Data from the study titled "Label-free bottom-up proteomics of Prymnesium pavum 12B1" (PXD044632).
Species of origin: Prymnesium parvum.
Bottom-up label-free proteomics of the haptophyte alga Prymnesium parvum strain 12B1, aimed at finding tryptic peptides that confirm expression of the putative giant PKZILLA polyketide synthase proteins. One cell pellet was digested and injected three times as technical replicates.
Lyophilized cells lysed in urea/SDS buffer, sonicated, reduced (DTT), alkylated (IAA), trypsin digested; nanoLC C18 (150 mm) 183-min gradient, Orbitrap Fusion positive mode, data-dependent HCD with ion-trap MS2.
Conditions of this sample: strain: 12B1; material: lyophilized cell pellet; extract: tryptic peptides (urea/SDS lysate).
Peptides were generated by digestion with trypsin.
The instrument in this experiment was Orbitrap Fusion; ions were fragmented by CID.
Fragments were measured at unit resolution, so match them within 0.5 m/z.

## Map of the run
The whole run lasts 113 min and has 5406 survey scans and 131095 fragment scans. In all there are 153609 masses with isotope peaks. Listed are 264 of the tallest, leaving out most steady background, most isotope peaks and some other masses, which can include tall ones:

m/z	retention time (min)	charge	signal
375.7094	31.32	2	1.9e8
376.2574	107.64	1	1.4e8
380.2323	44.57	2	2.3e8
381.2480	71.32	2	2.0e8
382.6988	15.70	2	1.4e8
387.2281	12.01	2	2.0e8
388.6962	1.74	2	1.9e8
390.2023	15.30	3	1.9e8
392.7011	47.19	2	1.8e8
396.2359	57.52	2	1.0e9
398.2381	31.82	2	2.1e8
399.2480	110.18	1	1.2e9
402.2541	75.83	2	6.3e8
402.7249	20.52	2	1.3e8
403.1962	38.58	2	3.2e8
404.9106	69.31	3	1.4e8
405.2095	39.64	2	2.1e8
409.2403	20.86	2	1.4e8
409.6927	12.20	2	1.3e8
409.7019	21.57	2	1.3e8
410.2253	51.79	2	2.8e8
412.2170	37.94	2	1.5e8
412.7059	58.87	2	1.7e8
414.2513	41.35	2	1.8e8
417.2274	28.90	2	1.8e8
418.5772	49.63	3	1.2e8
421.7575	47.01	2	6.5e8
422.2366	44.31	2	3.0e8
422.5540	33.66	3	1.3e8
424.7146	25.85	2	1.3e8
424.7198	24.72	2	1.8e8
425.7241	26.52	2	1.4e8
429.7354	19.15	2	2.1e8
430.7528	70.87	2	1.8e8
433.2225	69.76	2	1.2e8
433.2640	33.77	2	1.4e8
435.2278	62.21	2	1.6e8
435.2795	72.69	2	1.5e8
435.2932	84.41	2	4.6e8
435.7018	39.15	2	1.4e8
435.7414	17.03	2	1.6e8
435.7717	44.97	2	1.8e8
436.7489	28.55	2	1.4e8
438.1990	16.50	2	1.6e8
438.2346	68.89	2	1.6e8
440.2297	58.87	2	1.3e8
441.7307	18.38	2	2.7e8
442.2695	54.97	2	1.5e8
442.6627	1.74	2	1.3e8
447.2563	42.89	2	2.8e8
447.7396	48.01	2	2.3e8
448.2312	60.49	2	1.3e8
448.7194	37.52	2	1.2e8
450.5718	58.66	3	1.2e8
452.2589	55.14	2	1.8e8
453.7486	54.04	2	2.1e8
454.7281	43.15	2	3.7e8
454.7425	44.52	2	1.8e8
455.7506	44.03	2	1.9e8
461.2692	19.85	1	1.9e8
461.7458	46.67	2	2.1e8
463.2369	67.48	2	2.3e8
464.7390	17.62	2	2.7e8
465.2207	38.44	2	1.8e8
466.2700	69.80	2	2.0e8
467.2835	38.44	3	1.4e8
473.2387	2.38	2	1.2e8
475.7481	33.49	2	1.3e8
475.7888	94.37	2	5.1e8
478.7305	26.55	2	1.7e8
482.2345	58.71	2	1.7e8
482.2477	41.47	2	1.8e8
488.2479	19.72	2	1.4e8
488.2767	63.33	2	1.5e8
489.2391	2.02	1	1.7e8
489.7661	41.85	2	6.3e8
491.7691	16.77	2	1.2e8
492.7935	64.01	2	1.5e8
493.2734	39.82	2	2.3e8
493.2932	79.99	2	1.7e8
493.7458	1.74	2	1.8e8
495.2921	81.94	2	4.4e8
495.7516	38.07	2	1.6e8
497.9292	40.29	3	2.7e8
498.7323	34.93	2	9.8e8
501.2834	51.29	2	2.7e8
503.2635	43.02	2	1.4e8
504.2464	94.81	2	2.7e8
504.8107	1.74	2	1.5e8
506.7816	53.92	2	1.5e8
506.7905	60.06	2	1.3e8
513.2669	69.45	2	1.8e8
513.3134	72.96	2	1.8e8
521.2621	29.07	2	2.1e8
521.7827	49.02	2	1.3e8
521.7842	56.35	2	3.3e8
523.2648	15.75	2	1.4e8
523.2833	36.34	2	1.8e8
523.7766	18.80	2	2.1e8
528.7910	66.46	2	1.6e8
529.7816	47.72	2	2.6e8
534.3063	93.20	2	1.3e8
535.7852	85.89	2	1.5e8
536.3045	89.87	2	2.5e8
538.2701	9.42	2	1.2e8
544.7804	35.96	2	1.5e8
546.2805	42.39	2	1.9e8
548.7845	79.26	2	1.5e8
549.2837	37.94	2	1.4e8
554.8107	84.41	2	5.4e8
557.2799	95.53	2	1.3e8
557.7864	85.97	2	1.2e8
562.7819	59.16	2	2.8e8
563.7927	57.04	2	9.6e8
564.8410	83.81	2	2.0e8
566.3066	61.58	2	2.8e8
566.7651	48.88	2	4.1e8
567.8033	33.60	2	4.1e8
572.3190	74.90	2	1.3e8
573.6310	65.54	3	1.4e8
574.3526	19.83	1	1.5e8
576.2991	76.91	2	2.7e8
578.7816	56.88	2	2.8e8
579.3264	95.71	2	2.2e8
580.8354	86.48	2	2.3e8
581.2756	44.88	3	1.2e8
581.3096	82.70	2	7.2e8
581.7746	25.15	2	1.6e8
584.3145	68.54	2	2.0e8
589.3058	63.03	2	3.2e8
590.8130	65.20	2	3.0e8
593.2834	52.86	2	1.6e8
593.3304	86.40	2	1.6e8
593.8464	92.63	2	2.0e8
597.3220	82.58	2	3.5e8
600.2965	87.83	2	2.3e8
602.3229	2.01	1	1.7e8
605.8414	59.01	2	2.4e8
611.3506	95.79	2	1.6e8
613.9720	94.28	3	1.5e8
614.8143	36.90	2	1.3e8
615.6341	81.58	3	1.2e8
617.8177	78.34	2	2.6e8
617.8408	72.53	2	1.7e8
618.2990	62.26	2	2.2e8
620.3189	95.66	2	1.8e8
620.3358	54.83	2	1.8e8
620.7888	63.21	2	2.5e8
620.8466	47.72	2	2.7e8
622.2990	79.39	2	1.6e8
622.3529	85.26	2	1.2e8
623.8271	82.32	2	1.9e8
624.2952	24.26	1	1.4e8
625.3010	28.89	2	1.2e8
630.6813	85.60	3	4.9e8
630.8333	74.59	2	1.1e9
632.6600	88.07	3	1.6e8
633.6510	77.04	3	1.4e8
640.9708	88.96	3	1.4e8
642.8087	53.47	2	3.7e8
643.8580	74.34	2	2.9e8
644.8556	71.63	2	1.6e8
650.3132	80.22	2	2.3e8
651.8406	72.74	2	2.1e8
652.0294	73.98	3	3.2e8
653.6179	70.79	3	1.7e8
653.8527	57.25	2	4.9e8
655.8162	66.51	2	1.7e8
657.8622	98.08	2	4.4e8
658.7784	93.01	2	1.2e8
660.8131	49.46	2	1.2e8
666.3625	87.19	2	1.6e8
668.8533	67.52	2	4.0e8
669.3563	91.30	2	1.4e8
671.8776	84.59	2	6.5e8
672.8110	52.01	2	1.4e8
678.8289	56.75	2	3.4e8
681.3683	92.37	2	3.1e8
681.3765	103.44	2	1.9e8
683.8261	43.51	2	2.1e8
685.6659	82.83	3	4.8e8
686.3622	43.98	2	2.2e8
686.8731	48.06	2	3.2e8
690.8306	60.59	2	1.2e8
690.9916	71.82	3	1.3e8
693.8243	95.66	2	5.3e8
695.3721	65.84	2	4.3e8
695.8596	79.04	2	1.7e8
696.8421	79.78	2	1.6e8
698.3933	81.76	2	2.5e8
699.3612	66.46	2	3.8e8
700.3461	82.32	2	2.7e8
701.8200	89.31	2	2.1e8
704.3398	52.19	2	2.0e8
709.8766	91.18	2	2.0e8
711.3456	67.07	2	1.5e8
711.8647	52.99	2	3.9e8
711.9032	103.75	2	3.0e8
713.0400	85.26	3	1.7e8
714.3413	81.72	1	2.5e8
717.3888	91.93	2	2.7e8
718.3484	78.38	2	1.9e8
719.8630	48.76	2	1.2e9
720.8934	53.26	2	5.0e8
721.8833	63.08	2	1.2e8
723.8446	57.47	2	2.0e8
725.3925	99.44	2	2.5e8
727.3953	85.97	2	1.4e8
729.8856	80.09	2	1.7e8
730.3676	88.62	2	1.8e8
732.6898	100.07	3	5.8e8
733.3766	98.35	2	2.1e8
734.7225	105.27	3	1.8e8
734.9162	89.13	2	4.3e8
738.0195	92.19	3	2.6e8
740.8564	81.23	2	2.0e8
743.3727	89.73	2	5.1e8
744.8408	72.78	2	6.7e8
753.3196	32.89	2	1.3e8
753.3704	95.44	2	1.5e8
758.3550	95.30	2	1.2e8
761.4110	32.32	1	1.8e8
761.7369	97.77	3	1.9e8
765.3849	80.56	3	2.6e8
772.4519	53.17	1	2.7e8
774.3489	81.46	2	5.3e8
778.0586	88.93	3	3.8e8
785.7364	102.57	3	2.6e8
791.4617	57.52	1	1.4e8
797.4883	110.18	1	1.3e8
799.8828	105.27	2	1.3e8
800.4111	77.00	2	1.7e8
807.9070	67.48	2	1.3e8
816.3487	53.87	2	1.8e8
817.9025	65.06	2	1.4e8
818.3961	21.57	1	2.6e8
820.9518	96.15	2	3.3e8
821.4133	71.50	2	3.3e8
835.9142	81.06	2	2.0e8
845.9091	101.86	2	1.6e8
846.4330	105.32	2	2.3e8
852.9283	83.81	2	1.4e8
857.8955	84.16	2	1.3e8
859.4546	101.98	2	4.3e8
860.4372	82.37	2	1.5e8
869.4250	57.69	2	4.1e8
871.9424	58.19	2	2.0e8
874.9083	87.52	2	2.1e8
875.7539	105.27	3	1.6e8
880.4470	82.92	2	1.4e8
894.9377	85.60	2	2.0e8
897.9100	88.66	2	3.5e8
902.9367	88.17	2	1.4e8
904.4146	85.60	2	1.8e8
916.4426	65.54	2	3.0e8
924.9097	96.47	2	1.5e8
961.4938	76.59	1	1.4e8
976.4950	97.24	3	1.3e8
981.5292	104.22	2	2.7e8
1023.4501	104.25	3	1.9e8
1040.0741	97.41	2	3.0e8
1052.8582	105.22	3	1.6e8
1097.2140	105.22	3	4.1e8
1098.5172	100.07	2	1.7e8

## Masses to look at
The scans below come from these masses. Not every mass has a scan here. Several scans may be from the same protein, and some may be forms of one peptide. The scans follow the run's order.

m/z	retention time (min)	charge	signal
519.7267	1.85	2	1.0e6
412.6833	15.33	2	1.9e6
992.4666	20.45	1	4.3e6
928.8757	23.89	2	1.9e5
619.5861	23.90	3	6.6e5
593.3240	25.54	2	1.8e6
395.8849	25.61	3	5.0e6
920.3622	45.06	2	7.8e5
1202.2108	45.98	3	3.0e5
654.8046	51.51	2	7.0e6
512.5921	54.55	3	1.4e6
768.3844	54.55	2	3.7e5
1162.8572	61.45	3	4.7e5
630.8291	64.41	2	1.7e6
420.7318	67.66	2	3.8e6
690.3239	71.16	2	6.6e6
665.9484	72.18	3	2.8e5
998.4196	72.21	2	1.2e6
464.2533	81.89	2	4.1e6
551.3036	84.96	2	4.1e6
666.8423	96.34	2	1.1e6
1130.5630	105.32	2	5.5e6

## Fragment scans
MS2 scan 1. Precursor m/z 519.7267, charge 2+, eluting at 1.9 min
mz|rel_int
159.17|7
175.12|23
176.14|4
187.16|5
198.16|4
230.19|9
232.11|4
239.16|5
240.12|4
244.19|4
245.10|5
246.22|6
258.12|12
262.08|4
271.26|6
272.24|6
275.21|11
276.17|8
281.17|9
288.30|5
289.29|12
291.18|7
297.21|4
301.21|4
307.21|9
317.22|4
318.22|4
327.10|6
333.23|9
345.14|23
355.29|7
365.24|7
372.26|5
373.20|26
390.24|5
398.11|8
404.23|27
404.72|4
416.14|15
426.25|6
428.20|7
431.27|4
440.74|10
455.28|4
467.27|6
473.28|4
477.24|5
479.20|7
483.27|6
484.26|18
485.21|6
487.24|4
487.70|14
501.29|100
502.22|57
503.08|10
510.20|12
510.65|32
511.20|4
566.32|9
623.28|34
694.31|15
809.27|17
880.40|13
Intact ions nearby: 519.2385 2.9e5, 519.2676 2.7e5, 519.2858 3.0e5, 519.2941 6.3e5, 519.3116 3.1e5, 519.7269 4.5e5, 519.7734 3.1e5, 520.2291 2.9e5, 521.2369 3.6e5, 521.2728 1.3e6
Proposed sequence: SAADAGSC(cam)TAK - confident
From: ShKT domain-containing protein (AB1Y20_004588, A0AB34IXB7)
Assignments: 623.28 is y6, 510.65 is p-H2O^2, 345.14 is b4, 809.27 is y8, 416.14 is b5, 694.31 is y7, 880.40 is y9, 440.74 is y9^2, 230.19 is b3, 566.32 is y5, 398.11 is b5-H2O, 479.20 is y4, 159.17 is b2, 327.10 is b4-H2O, 473.28 is b6, 301.21 is y3-H2O, 317.22 is a4, 455.28 is b6-H2O

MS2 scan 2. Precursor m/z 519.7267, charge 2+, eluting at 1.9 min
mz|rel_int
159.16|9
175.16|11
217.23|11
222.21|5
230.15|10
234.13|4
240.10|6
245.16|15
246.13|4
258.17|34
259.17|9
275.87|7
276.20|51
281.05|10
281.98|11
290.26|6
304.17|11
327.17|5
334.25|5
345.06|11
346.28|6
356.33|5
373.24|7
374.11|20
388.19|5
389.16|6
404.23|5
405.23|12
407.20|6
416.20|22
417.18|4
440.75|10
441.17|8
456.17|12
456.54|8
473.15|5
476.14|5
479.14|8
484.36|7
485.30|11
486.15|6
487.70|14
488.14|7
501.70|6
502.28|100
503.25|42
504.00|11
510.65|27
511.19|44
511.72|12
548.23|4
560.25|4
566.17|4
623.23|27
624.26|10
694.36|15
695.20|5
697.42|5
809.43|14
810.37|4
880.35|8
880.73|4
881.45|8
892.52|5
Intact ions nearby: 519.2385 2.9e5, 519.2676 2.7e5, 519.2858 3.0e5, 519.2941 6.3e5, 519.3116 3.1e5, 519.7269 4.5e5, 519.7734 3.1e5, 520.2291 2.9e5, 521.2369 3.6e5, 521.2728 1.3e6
Same precursor as scan 1 and at about the same time. Recurring here: that scan's b5, b6, y4, y6, y7, y8, y9 and y9^2.
Proposed sequence: SAADAGSC(cam)TAK - confident
From: ShKT domain-containing protein (AB1Y20_004588, A0AB34IXB7)
Assignments: 511.19 is p-H2O^2, 623.23 is y6, 416.20 is b5, 694.36 is y7, 809.43 is y8, 405.23 is y8^2, 345.06 is b4, 440.75 is y9^2, 230.15 is b3, 624.26 is y6 13C, 159.16 is b2, 880.35 is y9, 479.14 is y4, 388.19 is a5, 695.20 is y7 13C, 473.15 is b6, 327.17 is b4-H2O, 892.52 is b10, 548.23 is y5-H2O, 560.25 is b7, 810.37 is y8 13C, 417.18 is b5 13C

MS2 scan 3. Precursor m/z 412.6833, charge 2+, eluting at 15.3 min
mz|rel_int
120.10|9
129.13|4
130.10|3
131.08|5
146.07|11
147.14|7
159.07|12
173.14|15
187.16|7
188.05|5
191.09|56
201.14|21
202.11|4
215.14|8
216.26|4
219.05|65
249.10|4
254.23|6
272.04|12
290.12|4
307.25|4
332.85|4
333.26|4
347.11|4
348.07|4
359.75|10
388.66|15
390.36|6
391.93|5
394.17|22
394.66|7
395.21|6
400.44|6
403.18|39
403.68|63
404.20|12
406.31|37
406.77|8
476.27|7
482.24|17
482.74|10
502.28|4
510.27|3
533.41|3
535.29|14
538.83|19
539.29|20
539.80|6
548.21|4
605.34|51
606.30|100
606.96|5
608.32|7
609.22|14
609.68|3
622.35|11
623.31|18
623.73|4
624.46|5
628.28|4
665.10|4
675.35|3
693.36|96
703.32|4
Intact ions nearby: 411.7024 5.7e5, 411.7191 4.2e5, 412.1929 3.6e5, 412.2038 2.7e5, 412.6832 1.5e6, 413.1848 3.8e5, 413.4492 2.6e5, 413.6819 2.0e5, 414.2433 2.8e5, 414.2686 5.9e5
Proposed sequence: MSAEVC(cam)K - fairly confident
From: ShKT domain-containing protein (AB1Y20_004588, A0AB34IXB7)
Assignments: 606.30 is y5, 693.36 is y6, 219.05 is b2, 403.68 is p-H2O^2, 191.09 is a2, 406.31 is y3, 201.14 is b2-H2O, 535.29 is y4, 272.04 is b3-H2O, 147.14 is y1, 307.25 is y2, 129.13 is y1-H2O, 675.35 is y6-H2O

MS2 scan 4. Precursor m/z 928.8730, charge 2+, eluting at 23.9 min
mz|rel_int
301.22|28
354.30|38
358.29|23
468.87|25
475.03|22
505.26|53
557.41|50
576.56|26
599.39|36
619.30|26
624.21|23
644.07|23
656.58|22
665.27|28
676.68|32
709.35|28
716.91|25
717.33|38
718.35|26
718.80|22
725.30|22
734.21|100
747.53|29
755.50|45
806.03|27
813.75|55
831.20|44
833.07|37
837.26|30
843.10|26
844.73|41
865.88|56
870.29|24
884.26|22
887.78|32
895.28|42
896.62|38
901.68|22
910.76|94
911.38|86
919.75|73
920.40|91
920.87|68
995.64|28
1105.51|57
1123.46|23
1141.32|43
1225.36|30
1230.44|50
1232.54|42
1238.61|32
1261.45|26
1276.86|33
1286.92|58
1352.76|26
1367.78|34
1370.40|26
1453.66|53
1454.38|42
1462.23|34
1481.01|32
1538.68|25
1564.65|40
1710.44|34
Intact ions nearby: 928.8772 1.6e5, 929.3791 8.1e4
Proposed sequence: C(cam)ASGDKDQGGSC(cam)ETWAK - confident
From: ShKT domain-containing protein (AB1Y20_004588, A0AB34IXB7)
Assignments: 734.21 is b7, 919.75 is p-H2O^2, 813.75 is y15^2, 505.26 is y4, 1453.66 is b14, 717.33 is b7-NH3, 1238.61 is y11, 995.64 is y9, 301.22 is b3-H2O, 1352.76 is b13, 619.30 is b6, 1538.68 is y14, 358.29 is b4-H2O, 1123.46 is y10

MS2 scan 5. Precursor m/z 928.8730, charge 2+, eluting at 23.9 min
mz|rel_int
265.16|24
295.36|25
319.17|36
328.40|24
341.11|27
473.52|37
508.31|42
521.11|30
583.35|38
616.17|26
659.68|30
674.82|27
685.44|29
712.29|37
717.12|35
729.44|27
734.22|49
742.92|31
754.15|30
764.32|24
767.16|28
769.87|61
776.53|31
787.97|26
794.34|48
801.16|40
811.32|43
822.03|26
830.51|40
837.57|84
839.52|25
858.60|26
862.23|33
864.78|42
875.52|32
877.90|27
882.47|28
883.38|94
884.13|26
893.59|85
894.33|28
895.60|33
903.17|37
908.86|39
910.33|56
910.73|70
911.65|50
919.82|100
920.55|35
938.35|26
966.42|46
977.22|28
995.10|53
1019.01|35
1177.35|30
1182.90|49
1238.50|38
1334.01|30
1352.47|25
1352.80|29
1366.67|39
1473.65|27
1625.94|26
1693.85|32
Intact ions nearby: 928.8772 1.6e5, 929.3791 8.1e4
The same precursor as scan 4 and at about the same time. Recurring here: scan 4's b7, b13 and y11.
Proposed sequence: C(cam)ASGDKDQGGSC(cam)ETWAK - confident
From: ShKT domain-containing protein (AB1Y20_004588, A0AB34IXB7)
Assignments: 919.82 is p-H2O^2, 769.87 is y14^2, 734.22 is b7, 794.34 is y6, 1366.67 is y12, 1238.50 is y11, 319.17 is b3, 862.23 is b8, 674.82 is y12-H2O^2, 1625.94 is y15, 938.35 is y8, 616.17 is y5-H2O, 1352.47 is b13

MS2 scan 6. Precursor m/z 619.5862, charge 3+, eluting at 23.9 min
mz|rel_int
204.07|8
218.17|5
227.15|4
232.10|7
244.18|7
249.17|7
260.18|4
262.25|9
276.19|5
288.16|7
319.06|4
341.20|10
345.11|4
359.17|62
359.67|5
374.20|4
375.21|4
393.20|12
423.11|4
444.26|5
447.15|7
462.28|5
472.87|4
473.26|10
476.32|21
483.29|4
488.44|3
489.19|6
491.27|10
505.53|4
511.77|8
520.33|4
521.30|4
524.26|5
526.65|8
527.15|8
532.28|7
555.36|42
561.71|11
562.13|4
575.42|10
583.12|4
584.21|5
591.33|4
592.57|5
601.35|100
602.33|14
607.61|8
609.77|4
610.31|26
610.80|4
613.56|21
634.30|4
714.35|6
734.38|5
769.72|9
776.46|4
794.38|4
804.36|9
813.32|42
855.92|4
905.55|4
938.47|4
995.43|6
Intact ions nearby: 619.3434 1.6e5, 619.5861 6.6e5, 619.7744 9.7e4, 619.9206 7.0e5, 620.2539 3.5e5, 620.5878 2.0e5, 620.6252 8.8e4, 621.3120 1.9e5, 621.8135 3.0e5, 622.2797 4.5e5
The same neutral mass as scan 4, in a different charge state and at about the same time. The peaks in common include that scan's b7, y9 and y15^2.
Proposed sequence: C(cam)ASGDKDQGGSC(cam)ETWAK - confident
From: ShKT domain-containing protein (AB1Y20_004588, A0AB34IXB7)
Assignments: 601.35 is b6-H2O, 813.32 is y15^2, 613.56 is p-H2O^3, 602.33 is b6-H2O 13C, 473.26 is b5-H2O, 491.27 is b5, 769.72 is y14^2, 804.36 is y15-H2O^2, 204.07 is a2, 232.10 is b2, 532.28 is b11^2, 995.43 is y9, 218.17 is y2, 734.38 is b7, 634.30 is y5, 794.38 is y6, 319.06 is b3, 855.92 is b16^2, 938.47 is y8

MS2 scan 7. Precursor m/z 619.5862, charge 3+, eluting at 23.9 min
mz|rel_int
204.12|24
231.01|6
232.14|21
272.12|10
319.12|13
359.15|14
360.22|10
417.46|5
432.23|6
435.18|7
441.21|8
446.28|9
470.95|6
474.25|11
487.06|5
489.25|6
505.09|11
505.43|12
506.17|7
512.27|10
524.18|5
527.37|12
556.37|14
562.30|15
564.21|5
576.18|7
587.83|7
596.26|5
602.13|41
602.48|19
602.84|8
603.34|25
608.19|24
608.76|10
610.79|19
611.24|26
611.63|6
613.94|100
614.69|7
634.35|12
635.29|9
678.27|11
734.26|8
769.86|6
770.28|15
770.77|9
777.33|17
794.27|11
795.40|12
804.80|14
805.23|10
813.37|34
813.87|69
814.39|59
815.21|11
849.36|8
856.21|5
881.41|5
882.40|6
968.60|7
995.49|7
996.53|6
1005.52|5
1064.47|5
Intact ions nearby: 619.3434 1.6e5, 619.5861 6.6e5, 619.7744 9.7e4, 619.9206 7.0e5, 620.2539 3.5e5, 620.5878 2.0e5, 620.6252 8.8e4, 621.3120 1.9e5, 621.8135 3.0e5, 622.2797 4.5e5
Same precursor as scan 6 and at about the same time. Recurring here: scan 6's b2, b3, b7, b16^2, y5, y6, y9 and y15^2.
Proposed sequence: C(cam)ASGDKDQGGSC(cam)ETWAK - confident
From: ShKT domain-containing protein (AB1Y20_004588, A0AB34IXB7)
Assignments: 613.94 is p-H2O^3, 602.13 is b6-NH3, 813.37 is y15^2, 204.12 is a2, 232.14 is b2, 777.33 is y6-NH3, 562.30 is y10^2, 770.28 is y14^2, 319.12 is b3, 505.43 is y4, 634.35 is y5, 794.27 is y6, 441.21 is y7^2, 849.36 is y16^2, 734.26 is b7, 995.49 is y9, 856.21 is b16^2, 881.41 is y7

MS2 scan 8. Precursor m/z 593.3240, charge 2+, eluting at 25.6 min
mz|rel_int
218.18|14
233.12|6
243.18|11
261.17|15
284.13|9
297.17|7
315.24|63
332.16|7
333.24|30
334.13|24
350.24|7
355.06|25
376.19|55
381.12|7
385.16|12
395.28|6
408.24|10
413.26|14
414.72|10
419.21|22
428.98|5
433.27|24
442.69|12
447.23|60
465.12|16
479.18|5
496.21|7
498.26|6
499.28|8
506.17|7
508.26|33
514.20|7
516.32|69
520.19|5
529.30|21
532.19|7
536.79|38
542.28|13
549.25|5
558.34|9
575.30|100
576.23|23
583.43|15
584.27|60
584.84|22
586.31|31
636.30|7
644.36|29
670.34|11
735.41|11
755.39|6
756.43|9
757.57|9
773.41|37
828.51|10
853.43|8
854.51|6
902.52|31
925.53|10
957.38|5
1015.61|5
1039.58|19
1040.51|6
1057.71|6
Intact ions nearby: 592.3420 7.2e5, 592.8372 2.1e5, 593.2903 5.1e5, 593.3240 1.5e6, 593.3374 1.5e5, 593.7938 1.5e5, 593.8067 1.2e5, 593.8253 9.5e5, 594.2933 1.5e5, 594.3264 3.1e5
Proposed sequence: LGLEEKPSANK - confident
From: Uncharacterized protein (AB1Y20_013119, A0AB34IMN3)
Assignments: 516.32 is y5, 584.27 is p-H2O^2, 536.79 is y10^2, 773.41 is y7, 508.26 is y9^2, 902.52 is y8, 644.36 is y6, 419.21 is y4, 1039.58 is b10, 261.17 is y2, 413.26 is b4, 542.28 is b5, 243.18 is y2-H2O, 670.34 is b6, 925.53 is b9, 284.13 is b3, 756.43 is y7-NH3, 499.28 is y5-NH3 or y9-H2O^2, 332.16 is y3, 854.51 is b8, 395.28 is b4-H2O, 498.26 is y5-H2O, 1040.51 is b10 13C, 755.39 is y7-H2O, 1015.61 is y9

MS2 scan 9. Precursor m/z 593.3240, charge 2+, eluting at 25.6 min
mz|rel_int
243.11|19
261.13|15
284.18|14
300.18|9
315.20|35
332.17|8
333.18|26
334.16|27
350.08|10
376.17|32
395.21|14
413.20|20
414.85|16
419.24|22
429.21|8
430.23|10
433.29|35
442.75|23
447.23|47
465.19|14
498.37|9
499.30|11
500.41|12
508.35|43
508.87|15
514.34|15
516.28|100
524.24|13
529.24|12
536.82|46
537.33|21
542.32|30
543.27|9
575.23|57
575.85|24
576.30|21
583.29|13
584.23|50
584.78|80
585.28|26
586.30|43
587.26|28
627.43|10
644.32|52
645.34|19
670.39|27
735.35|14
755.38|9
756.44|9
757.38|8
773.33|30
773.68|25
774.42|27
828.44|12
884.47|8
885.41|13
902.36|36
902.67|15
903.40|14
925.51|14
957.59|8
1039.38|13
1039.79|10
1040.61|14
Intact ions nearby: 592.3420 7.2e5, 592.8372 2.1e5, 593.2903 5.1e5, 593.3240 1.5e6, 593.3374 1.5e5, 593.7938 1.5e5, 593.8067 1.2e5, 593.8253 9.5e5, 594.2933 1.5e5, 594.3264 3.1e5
The same precursor as scan 8 and at about the same time. Recurring here: scan 8's y3, y4, y5, y6, y7, y8, y9^2 and y10^2.
Proposed sequence: LGLEEKPSANK - confident
From: Uncharacterized protein (AB1Y20_013119, A0AB34IMN3)
Assignments: 516.28 is y5, 584.78 is p-H2O^2, 644.32 is y6, 536.82 is y10^2, 508.35 is y9^2, 902.36 is y8, 315.20 is y3-NH3, 773.33 is y7, 542.32 is b5, 670.39 is b6, 419.24 is y4, 413.20 is b4, 645.34 is y6 13C, 243.11 is y2-H2O, 514.34 is a5, 261.13 is y2, 395.21 is b4-H2O, 925.51 is b9, 284.18 is b3, 524.24 is b5-H2O, 885.41 is y8-NH3, 499.30 is y5-NH3 or y9-H2O^2, 755.38 is y7-H2O, 543.27 is b5 13C, 332.17 is y3, 884.47 is y8-H2O

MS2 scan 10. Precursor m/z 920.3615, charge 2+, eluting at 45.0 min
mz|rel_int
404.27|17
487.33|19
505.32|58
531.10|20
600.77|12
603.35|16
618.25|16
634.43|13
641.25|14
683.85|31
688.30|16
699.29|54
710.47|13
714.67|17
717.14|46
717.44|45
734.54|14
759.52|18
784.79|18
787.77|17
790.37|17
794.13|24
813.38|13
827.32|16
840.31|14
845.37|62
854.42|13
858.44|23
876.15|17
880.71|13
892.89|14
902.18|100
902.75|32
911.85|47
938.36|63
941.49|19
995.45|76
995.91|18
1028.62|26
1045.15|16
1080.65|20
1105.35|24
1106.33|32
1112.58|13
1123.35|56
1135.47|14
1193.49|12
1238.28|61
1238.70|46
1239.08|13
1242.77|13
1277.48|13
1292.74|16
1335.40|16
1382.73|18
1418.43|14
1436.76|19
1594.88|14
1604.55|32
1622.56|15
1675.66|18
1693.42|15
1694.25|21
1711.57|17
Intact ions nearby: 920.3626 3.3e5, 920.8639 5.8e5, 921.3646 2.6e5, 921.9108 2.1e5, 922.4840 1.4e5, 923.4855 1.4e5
Compared with scan 4, this peptide measures about 17.02 Da lighter. The peaks in common include scan 4's y4, y9, y10, y11 and y15^2. Shifted by that mass: that scan's b7 to 717.14, b13 to 1335.40.
Proposed sequence: C(pyrocam)ASGDKDQGGSC(cam)ETWAK - leaning
From: ShKT domain-containing protein (AB1Y20_004588, A0AB34IXB7), if the peptide is right
Assignments: 902.18 is b9, 995.45 is y9, 938.36 is y8, 845.37 is b8, 1238.28 is y11, 505.32 is y4, 1123.35 is y10, 699.29 is b7-H2O, 911.85 is p-H2O^2, 717.14 is b7, 1604.55 is b15-H2O, 683.85 is y12^2, 794.13 is y6, 941.49 is b10-H2O, 487.33 is y4-H2O, 1675.66 is b16-H2O, 404.27 is y3, 1335.40 is b13, 827.32 is b8-H2O, 1622.56 is b15, 1418.43 is b14-H2O, 634.43 is y5, 813.38 is y15^2

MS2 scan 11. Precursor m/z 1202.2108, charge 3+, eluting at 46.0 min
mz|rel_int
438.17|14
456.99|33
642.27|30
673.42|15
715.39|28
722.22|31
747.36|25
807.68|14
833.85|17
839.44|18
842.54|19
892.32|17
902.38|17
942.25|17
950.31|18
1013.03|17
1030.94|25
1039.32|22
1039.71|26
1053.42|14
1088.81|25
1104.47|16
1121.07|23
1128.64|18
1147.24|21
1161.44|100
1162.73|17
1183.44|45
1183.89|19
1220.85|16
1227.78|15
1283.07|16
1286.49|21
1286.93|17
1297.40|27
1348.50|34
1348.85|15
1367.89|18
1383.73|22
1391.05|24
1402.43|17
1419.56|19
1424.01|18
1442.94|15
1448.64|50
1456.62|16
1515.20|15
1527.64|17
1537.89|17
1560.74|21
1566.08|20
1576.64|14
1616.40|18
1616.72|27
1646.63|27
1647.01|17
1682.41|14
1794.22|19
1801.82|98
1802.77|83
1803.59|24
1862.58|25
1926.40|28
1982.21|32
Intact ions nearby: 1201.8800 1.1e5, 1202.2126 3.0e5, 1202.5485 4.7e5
Proposed sequence: GSVEDSASTEKEQPDAAVPEKSEAPTESAAGGASGEK isolated at M+1 - fairly confident
From: ShKT domain-containing protein (AB1Y20_004588, A0AB34IXB7)
Assignments: 1161.44 is y13, 1801.82 is b18, 1448.64 is y16, 1348.50 is b13, 1616.72 is y33^2, 1039.71 is y32^3, 747.36 is y9, 1121.07 is y34^3, 1560.74 is b15, 950.31 is b19^2, 1128.64 is y24^2, 892.32 is b18-H2O^2, 902.38 is y19^2, 1515.20 is y31^2, 1576.64 is y17

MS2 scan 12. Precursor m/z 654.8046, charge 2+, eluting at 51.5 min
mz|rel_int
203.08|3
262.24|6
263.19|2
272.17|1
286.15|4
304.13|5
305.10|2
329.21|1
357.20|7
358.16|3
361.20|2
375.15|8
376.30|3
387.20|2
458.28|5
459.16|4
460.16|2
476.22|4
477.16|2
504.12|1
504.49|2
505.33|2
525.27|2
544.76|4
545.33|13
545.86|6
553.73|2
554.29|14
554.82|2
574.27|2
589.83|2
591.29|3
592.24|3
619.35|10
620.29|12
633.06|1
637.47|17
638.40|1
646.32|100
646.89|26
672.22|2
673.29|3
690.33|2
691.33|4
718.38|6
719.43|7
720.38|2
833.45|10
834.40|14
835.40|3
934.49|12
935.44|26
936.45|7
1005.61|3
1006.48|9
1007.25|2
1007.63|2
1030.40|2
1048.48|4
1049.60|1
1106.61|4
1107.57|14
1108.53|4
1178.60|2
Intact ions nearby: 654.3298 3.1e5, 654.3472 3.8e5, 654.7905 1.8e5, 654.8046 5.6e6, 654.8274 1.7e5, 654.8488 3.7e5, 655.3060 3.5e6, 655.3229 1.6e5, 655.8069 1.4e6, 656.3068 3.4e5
Proposed sequence: MATATDVDEISR - confident
From: Uncharacterized protein (AB1Y20_013119, A0AB34IMN3)
Assignments: 934.49 is y8, 619.35 is y5, 833.45 is y7, 357.20 is b4-H2O, 718.38 is y6, 262.24 is y2, 304.13 is b3, 458.28 is b5-H2O, 1106.61 is y10, 286.15 is b3-H2O, 476.22 is b5, 591.29 is b6, 673.29 is b7-NH3, 1005.61 is y9, 203.08 is b2, 690.33 is b7

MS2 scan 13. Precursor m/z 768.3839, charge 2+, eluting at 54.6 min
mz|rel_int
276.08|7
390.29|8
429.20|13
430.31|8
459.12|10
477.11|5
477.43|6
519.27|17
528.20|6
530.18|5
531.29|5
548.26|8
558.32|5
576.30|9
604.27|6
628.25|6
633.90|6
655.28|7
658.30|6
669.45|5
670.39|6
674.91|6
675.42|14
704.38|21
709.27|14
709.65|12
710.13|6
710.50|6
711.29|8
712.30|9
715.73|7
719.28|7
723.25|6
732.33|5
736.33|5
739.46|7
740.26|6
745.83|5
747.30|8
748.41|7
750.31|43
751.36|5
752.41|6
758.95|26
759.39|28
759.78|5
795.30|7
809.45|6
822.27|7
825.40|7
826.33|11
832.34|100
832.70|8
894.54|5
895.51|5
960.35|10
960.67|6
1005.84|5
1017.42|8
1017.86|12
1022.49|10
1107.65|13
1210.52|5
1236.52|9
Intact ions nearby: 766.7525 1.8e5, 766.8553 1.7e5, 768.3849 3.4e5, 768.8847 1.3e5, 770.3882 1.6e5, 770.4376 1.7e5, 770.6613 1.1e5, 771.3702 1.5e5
Proposed sequence: VSLEFKPTDENTR - confident
From: Ribokinase (AB1Y20_011753, A0AB34IJ21)
Assignments: 832.34 is y7, 759.39 is p-H2O^2, 704.38 is b6, 519.27 is y4, 675.42 is y11^2, 1107.65 is y9, 429.20 is b4, 960.35 is y8, 1236.52 is y10, 576.30 is b5, 548.26 is a5, 1017.42 is b9, 390.29 is y3, 276.08 is y2, 558.32 is b5-H2O

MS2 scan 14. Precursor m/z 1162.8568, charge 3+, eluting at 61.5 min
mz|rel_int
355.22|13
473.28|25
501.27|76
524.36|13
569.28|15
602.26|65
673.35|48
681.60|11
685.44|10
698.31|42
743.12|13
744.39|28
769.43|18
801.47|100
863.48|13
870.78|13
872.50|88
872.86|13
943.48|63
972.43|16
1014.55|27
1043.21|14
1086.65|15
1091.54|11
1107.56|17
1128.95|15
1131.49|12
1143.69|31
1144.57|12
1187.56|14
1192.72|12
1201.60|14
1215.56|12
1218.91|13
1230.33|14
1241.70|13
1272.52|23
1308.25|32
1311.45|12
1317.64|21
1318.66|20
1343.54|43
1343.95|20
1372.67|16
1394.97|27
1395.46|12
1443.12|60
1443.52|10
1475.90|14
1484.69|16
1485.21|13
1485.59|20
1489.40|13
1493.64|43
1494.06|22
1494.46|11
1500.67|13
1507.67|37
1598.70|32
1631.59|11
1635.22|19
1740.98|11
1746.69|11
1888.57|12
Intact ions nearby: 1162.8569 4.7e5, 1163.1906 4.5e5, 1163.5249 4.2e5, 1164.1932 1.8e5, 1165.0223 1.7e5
Proposed sequence: KATGDPQPGGGESESSLAADDAQSSEAAAGAATPADAK - confident
From: ShKT domain-containing protein (AB1Y20_004588, A0AB34IXB7)
Assignments: 801.47 is y9, 872.50 is y10, 501.27 is y5, 602.26 is y6, 943.48 is y11, 1443.12 is b32^2, 673.35 is y7, 1493.64 is b33^2, 1343.54 is b29^2, 698.31 is b7, 1507.67 is y33^2, 1598.70 is b17, 1308.25 is b28^2, 1143.69 is y13, 744.39 is y8, 1014.55 is y12, 1394.97 is y31^2, 473.28 is b5, 1272.52 is b27^2, 1317.64 is y15, 1485.59 is b16, 1318.66 is y15 13C, 1635.22 is b36^2 or y36-H2O^2, 1484.69 is b33-H2O^2, 1128.95 is b24^2, 1187.56 is y26-H2O^2, 870.78 is b19^2, 1311.45 is b14, 1144.57 is y13 13C, 1746.69 is y19

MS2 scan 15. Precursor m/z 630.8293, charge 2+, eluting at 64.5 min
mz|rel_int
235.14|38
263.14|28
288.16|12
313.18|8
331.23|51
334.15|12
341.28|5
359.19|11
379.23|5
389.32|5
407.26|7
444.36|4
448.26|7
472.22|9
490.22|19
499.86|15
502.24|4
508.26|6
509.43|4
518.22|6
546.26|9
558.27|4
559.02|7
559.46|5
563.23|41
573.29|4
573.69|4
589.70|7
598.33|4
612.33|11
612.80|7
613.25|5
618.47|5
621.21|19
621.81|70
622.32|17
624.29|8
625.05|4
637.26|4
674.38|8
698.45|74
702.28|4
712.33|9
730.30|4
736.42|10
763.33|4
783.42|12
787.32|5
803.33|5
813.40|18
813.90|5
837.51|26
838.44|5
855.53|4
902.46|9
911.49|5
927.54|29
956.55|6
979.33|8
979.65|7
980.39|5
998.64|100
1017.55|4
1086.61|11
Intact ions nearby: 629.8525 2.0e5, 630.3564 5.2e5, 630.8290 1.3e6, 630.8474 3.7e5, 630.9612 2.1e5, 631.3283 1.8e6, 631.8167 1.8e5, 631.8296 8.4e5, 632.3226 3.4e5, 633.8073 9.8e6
Proposed sequence: YVANDPELAIR - confident
From: Phosphatase PP2A regulatory subunit A/Splicing factor 3B subunit 1-like HEAT repeat domain-containing protein (AB1Y20_001857, A0AB34J9Z8)
Assignments: 998.64 is y9, 698.45 is y6, 621.81 is p-H2O^2, 563.23 is b5, 235.14 is a2, 927.54 is y8, 263.14 is b2, 813.40 is y7, 499.86 is y9^2, 334.15 is b3, 288.16 is y2, 1086.61 is b10, 359.19 is y3, 902.46 is b8, 472.22 is y4, 546.26 is b5-NH3, 448.26 is b4, 407.26 is y7^2

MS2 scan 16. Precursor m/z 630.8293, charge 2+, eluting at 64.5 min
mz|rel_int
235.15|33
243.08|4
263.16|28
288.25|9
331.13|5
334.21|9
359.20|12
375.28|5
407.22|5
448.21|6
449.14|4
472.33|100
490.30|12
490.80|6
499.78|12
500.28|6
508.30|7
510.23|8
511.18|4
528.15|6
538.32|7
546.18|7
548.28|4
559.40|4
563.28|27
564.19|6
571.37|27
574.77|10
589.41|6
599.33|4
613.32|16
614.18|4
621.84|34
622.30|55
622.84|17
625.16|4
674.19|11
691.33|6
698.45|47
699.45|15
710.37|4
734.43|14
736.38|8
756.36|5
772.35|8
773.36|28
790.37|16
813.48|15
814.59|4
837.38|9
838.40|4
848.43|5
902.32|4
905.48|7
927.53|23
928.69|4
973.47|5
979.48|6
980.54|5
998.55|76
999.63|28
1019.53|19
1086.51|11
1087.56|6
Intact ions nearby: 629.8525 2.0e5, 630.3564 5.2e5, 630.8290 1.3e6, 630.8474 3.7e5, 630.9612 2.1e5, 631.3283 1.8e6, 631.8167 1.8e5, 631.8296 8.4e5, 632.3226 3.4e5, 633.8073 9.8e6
Same precursor as scan 15 and at about the same time. Recurring here: scan 15's y3, y4, y6, y7, y7^2, y8, y9 and y9^2.
Proposed sequence: YVANDPELAIR - confident
From: Phosphatase PP2A regulatory subunit A/Splicing factor 3B subunit 1-like HEAT repeat domain-containing protein (AB1Y20_001857, A0AB34J9Z8)
Assignments: 472.33 is y4, 998.55 is y9, 622.30 is p-H2O^2, 698.45 is y6, 235.15 is a2, 999.63 is y9 13C, 263.16 is b2, 563.28 is b5, 927.53 is y8, 699.45 is y6 13C, 813.48 is y7, 359.20 is y3, 499.78 is y9^2, 1086.51 is b10, 288.25 is y2, 334.21 is b3, 772.35 is b7-NH3, 546.18 is b5-NH3, 448.21 is b4, 564.19 is b5 13C, 1087.56 is b10 13C, 973.47 is b9, 407.22 is y7^2, 902.32 is b8, 814.59 is y7 13C, 928.69 is y8 13C

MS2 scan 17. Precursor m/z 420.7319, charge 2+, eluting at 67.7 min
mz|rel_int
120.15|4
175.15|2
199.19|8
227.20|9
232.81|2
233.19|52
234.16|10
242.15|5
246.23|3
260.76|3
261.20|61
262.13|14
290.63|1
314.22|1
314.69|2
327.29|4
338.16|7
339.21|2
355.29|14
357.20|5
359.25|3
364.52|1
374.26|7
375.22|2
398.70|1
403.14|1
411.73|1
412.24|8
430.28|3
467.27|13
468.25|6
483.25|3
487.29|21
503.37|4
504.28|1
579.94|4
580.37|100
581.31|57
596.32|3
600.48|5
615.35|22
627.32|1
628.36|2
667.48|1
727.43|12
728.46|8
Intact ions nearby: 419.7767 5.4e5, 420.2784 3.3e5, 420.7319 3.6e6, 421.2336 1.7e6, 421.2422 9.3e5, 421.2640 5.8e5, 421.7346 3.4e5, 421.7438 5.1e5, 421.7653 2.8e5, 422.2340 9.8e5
Proposed sequence: not identified

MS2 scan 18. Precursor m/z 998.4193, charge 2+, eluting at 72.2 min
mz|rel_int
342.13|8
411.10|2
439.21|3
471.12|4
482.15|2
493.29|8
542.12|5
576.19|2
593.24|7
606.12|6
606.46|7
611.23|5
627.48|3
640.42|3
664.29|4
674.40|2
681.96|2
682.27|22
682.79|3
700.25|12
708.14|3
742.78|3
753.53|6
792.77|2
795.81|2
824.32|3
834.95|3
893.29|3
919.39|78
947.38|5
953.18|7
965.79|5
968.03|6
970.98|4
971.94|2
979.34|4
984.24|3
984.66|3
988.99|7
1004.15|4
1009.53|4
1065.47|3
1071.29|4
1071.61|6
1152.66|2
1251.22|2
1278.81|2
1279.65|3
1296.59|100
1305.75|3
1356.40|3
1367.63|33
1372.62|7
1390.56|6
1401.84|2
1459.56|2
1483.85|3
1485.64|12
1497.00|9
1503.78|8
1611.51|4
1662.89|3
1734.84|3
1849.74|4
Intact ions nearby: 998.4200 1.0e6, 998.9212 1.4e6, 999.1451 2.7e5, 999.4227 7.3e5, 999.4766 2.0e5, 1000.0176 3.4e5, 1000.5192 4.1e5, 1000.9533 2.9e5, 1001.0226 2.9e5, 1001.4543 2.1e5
Proposed sequence: GTPEDEAPQSC(cam)AFLC(cam)ADK - confident
From: ShKT domain-containing protein (AB1Y20_004588, A0AB34IXB7)
Assignments: 1296.59 is y11, 919.39 is y16^2, 1367.63 is y12, 682.27 is b7-H2O, 700.25 is b7, 1485.64 is b14-H2O, 1497.00 is y13, 1503.78 is b14, 493.29 is y4, 606.46 is y5, 1372.62 is b13-H2O, 753.53 is y6, 1390.56 is b13, 1071.61 is y9, 611.23 is b6-H2O, 1849.74 is b17, 1734.84 is b16, 1279.65 is y11-NH3, 824.32 is y7, 482.15 is b5-H2O

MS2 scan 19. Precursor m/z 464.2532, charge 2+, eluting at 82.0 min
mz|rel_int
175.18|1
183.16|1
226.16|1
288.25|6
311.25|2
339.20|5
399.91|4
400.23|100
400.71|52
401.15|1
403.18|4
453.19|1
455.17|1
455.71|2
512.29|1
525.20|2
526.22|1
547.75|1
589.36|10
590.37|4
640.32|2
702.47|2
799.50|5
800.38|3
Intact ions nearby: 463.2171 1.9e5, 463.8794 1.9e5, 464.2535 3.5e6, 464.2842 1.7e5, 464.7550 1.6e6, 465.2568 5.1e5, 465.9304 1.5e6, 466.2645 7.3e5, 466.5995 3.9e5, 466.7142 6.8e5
Proposed sequence: GAPIWDLR - confident
From: Uncharacterized protein (AB1Y20_013119, A0AB34IMN3)
Assignments: 400.23 is y6^2, 589.36 is y4, 288.25 is y2, 339.20 is b4, 799.50 is y6, 403.18 is y3, 590.37 is y4 13C, 800.38 is y6 13C, 525.20 is b5, 702.47 is y5, 311.25 is a4, 640.32 is b6, 226.16 is b3, 175.18 is y1, 526.22 is b5 13C

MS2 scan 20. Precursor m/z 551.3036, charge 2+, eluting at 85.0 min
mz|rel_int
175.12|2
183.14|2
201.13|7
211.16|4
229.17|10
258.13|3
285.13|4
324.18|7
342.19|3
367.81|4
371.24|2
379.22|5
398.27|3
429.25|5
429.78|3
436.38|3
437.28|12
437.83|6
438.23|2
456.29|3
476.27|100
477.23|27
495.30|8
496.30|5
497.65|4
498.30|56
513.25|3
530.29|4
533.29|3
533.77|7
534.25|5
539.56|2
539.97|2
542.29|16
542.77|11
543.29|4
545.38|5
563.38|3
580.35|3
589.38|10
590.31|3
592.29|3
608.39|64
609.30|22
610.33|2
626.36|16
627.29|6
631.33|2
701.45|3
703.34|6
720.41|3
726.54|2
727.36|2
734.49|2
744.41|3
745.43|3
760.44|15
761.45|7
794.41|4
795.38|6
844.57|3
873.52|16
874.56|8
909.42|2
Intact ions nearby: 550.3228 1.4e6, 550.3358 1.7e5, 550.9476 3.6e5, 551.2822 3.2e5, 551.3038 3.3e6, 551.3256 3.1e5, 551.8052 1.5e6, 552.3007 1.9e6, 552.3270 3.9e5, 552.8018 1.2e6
Proposed sequence: EVLGNIPGFR - confident
From: ShKT domain-containing protein (AB1Y20_004588, A0AB34IXB7)
Assignments: 476.27 is y4, 608.39 is b6-H2O, 477.23 is y4 13C, 873.52 is y8, 626.36 is b6, 542.29 is p-H2O^2, 760.44 is y7, 437.28 is y8^2, 229.17 is b2, 589.38 is y5, 495.30 is b5-H2O, 874.56 is y8 13C, 324.18 is b3-H2O, 761.45 is y7 13C, 201.13 is a2, 627.29 is b6 13C, 703.34 is y6, 379.22 is y3, 211.16 is b2-H2O, 513.25 is b5, 342.19 is b3, 590.31 is y5 13C, 175.12 is y1, 371.24 is a4, 909.42 is b9-H2O

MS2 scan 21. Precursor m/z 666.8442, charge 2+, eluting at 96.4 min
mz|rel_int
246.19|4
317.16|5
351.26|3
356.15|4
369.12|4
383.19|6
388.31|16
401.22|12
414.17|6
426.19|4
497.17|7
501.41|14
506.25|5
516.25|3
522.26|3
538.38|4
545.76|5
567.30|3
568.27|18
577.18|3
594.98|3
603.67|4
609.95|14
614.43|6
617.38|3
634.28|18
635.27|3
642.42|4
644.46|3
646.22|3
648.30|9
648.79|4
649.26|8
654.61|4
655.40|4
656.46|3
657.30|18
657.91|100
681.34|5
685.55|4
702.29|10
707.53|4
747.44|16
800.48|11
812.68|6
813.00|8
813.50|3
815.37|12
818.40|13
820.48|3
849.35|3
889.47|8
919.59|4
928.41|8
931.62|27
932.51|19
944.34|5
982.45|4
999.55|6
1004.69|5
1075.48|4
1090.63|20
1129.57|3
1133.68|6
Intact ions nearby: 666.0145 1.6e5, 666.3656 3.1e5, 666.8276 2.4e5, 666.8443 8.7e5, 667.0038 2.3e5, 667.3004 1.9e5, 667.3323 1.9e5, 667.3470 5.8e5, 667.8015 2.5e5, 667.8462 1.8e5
Proposed sequence: QAEGFDALLAAAR - confident
From: Ribokinase (AB1Y20_011753, A0AB34IJ21)
Assignments: 657.91 is p-H2O^2, 388.31 is y4, 501.41 is y5, 815.37 is b8-NH3, 401.22 is y8^2, 800.48 is y8, 702.29 is b7-NH3, 648.30 is b6, 928.41 is b9-NH3, 614.43 is y6, 999.55 is b10-NH3, 1133.68 is y11, 1004.69 is y10, 317.16 is y3, 685.55 is y7, 246.19 is y2, 369.12 is b4-NH3, 516.25 is b5-NH3, 567.30 is y11^2

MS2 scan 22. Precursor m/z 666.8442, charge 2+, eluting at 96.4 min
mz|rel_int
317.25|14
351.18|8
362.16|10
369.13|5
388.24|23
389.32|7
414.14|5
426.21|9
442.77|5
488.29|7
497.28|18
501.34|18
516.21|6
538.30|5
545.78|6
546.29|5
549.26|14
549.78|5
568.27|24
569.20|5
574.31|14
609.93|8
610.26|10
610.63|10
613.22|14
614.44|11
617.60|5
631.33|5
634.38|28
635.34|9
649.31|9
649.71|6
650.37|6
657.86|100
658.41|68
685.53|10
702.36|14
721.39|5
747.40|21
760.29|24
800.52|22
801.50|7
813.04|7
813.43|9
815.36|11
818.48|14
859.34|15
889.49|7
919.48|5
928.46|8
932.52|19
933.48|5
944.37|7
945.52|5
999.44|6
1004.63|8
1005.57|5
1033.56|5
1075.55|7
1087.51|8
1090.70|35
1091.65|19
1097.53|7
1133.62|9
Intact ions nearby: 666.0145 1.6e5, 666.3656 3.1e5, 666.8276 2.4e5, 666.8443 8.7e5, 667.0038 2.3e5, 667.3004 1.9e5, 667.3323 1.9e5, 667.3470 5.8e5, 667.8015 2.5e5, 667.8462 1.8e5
Same precursor as scan 21 and at about the same time. Recurring here: that scan's y3, y4, y5, y6, y7, y8, y10 and y11.
Proposed sequence: QAEGFDALLAAAR - confident
From: Ribokinase (AB1Y20_011753, A0AB34IJ21)
Assignments: 657.86 is p-H2O^2, 388.24 is y4, 800.52 is y8, 501.34 is y5, 702.36 is b7-NH3, 317.25 is y3, 614.44 is y6, 815.36 is b8-NH3, 685.53 is y7, 1133.62 is y11, 1004.63 is y10, 928.46 is b9-NH3, 1087.51 is b11, 389.32 is y4 13C, 801.50 is y8 13C, 999.44 is b10-NH3, 516.21 is b5-NH3, 369.13 is b4-NH3, 1005.57 is y10 13C, 945.52 is b9, 631.33 is b6-NH3

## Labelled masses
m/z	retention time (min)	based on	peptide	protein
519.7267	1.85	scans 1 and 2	SAADAGSC(cam)TAK	ShKT domain-containing protein (A0AB34IXB7)
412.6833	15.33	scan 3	MSAEVC(cam)K	ShKT domain-containing protein (A0AB34IXB7)
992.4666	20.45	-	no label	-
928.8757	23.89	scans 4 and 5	C(cam)ASGDKDQGGSC(cam)ETWAK	ShKT domain-containing protein (A0AB34IXB7)
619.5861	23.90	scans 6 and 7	C(cam)ASGDKDQGGSC(cam)ETWAK	ShKT domain-containing protein (A0AB34IXB7)
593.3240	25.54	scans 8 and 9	LGLEEKPSANK	Uncharacterized protein (A0AB34IMN3)
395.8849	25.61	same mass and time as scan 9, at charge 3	LGLEEKPSANK	Uncharacterized protein (A0AB34IMN3)
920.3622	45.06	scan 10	C(pyrocam)ASGDKDQGGSC(cam)ETWAK (uncertain)	ShKT domain-containing protein (A0AB34IXB7), if the peptide is right
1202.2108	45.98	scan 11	GSVEDSASTEKEQPDAAVPEKSEAPTESAAGGASGEK isolated at M+1	ShKT domain-containing protein (A0AB34IXB7)
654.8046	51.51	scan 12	MATATDVDEISR	Uncharacterized protein (A0AB34IMN3)
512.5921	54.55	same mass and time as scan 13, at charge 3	VSLEFKPTDENTR	Ribokinase (A0AB34IJ21)
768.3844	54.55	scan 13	VSLEFKPTDENTR	Ribokinase (A0AB34IJ21)
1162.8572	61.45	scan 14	KATGDPQPGGGESESSLAADDAQSSEAAAGAATPADAK	ShKT domain-containing protein (A0AB34IXB7)
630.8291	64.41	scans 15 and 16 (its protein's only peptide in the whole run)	YVANDPELAIR	Phosphatase PP2A regulatory subunit A/Splicing factor 3B subunit 1-like HEAT repeat domain-containing protein (A0AB34J9Z8) (rests on one peptide)
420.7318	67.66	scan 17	no label	-
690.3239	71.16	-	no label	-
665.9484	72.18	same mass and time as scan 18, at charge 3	GTPEDEAPQSC(cam)AFLC(cam)ADK	ShKT domain-containing protein (A0AB34IXB7)
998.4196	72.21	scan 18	GTPEDEAPQSC(cam)AFLC(cam)ADK	ShKT domain-containing protein (A0AB34IXB7)
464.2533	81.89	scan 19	GAPIWDLR	Uncharacterized protein (A0AB34IMN3)
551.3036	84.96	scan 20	EVLGNIPGFR	ShKT domain-containing protein (A0AB34IXB7)
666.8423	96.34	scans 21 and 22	QAEGFDALLAAAR	Ribokinase (A0AB34IJ21)
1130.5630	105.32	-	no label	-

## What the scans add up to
- Scans 1, 2, 3, 4, 5, 6, 7, 11, 14, 18 and 20: 7 peptides of ShKT domain-containing protein (AB1Y20_004588, A0AB34IXB7). These scans cover residues 89-124, 156-172, 222-296 and 309-318 of its 327 residues. Scan 10 may belong here too.
- Scans 8, 9, 12 and 19: 3 peptides of Uncharacterized protein (AB1Y20_013119, A0AB34IMN3). These scans cover residues 50-69 and 178-188 of its 210 residues.
- Scans 13, 21 and 22: 2 peptides of Ribokinase (AB1Y20_011753, A0AB34IJ21). These scans cover residues 233-245 and 536-548 of its 701 residues.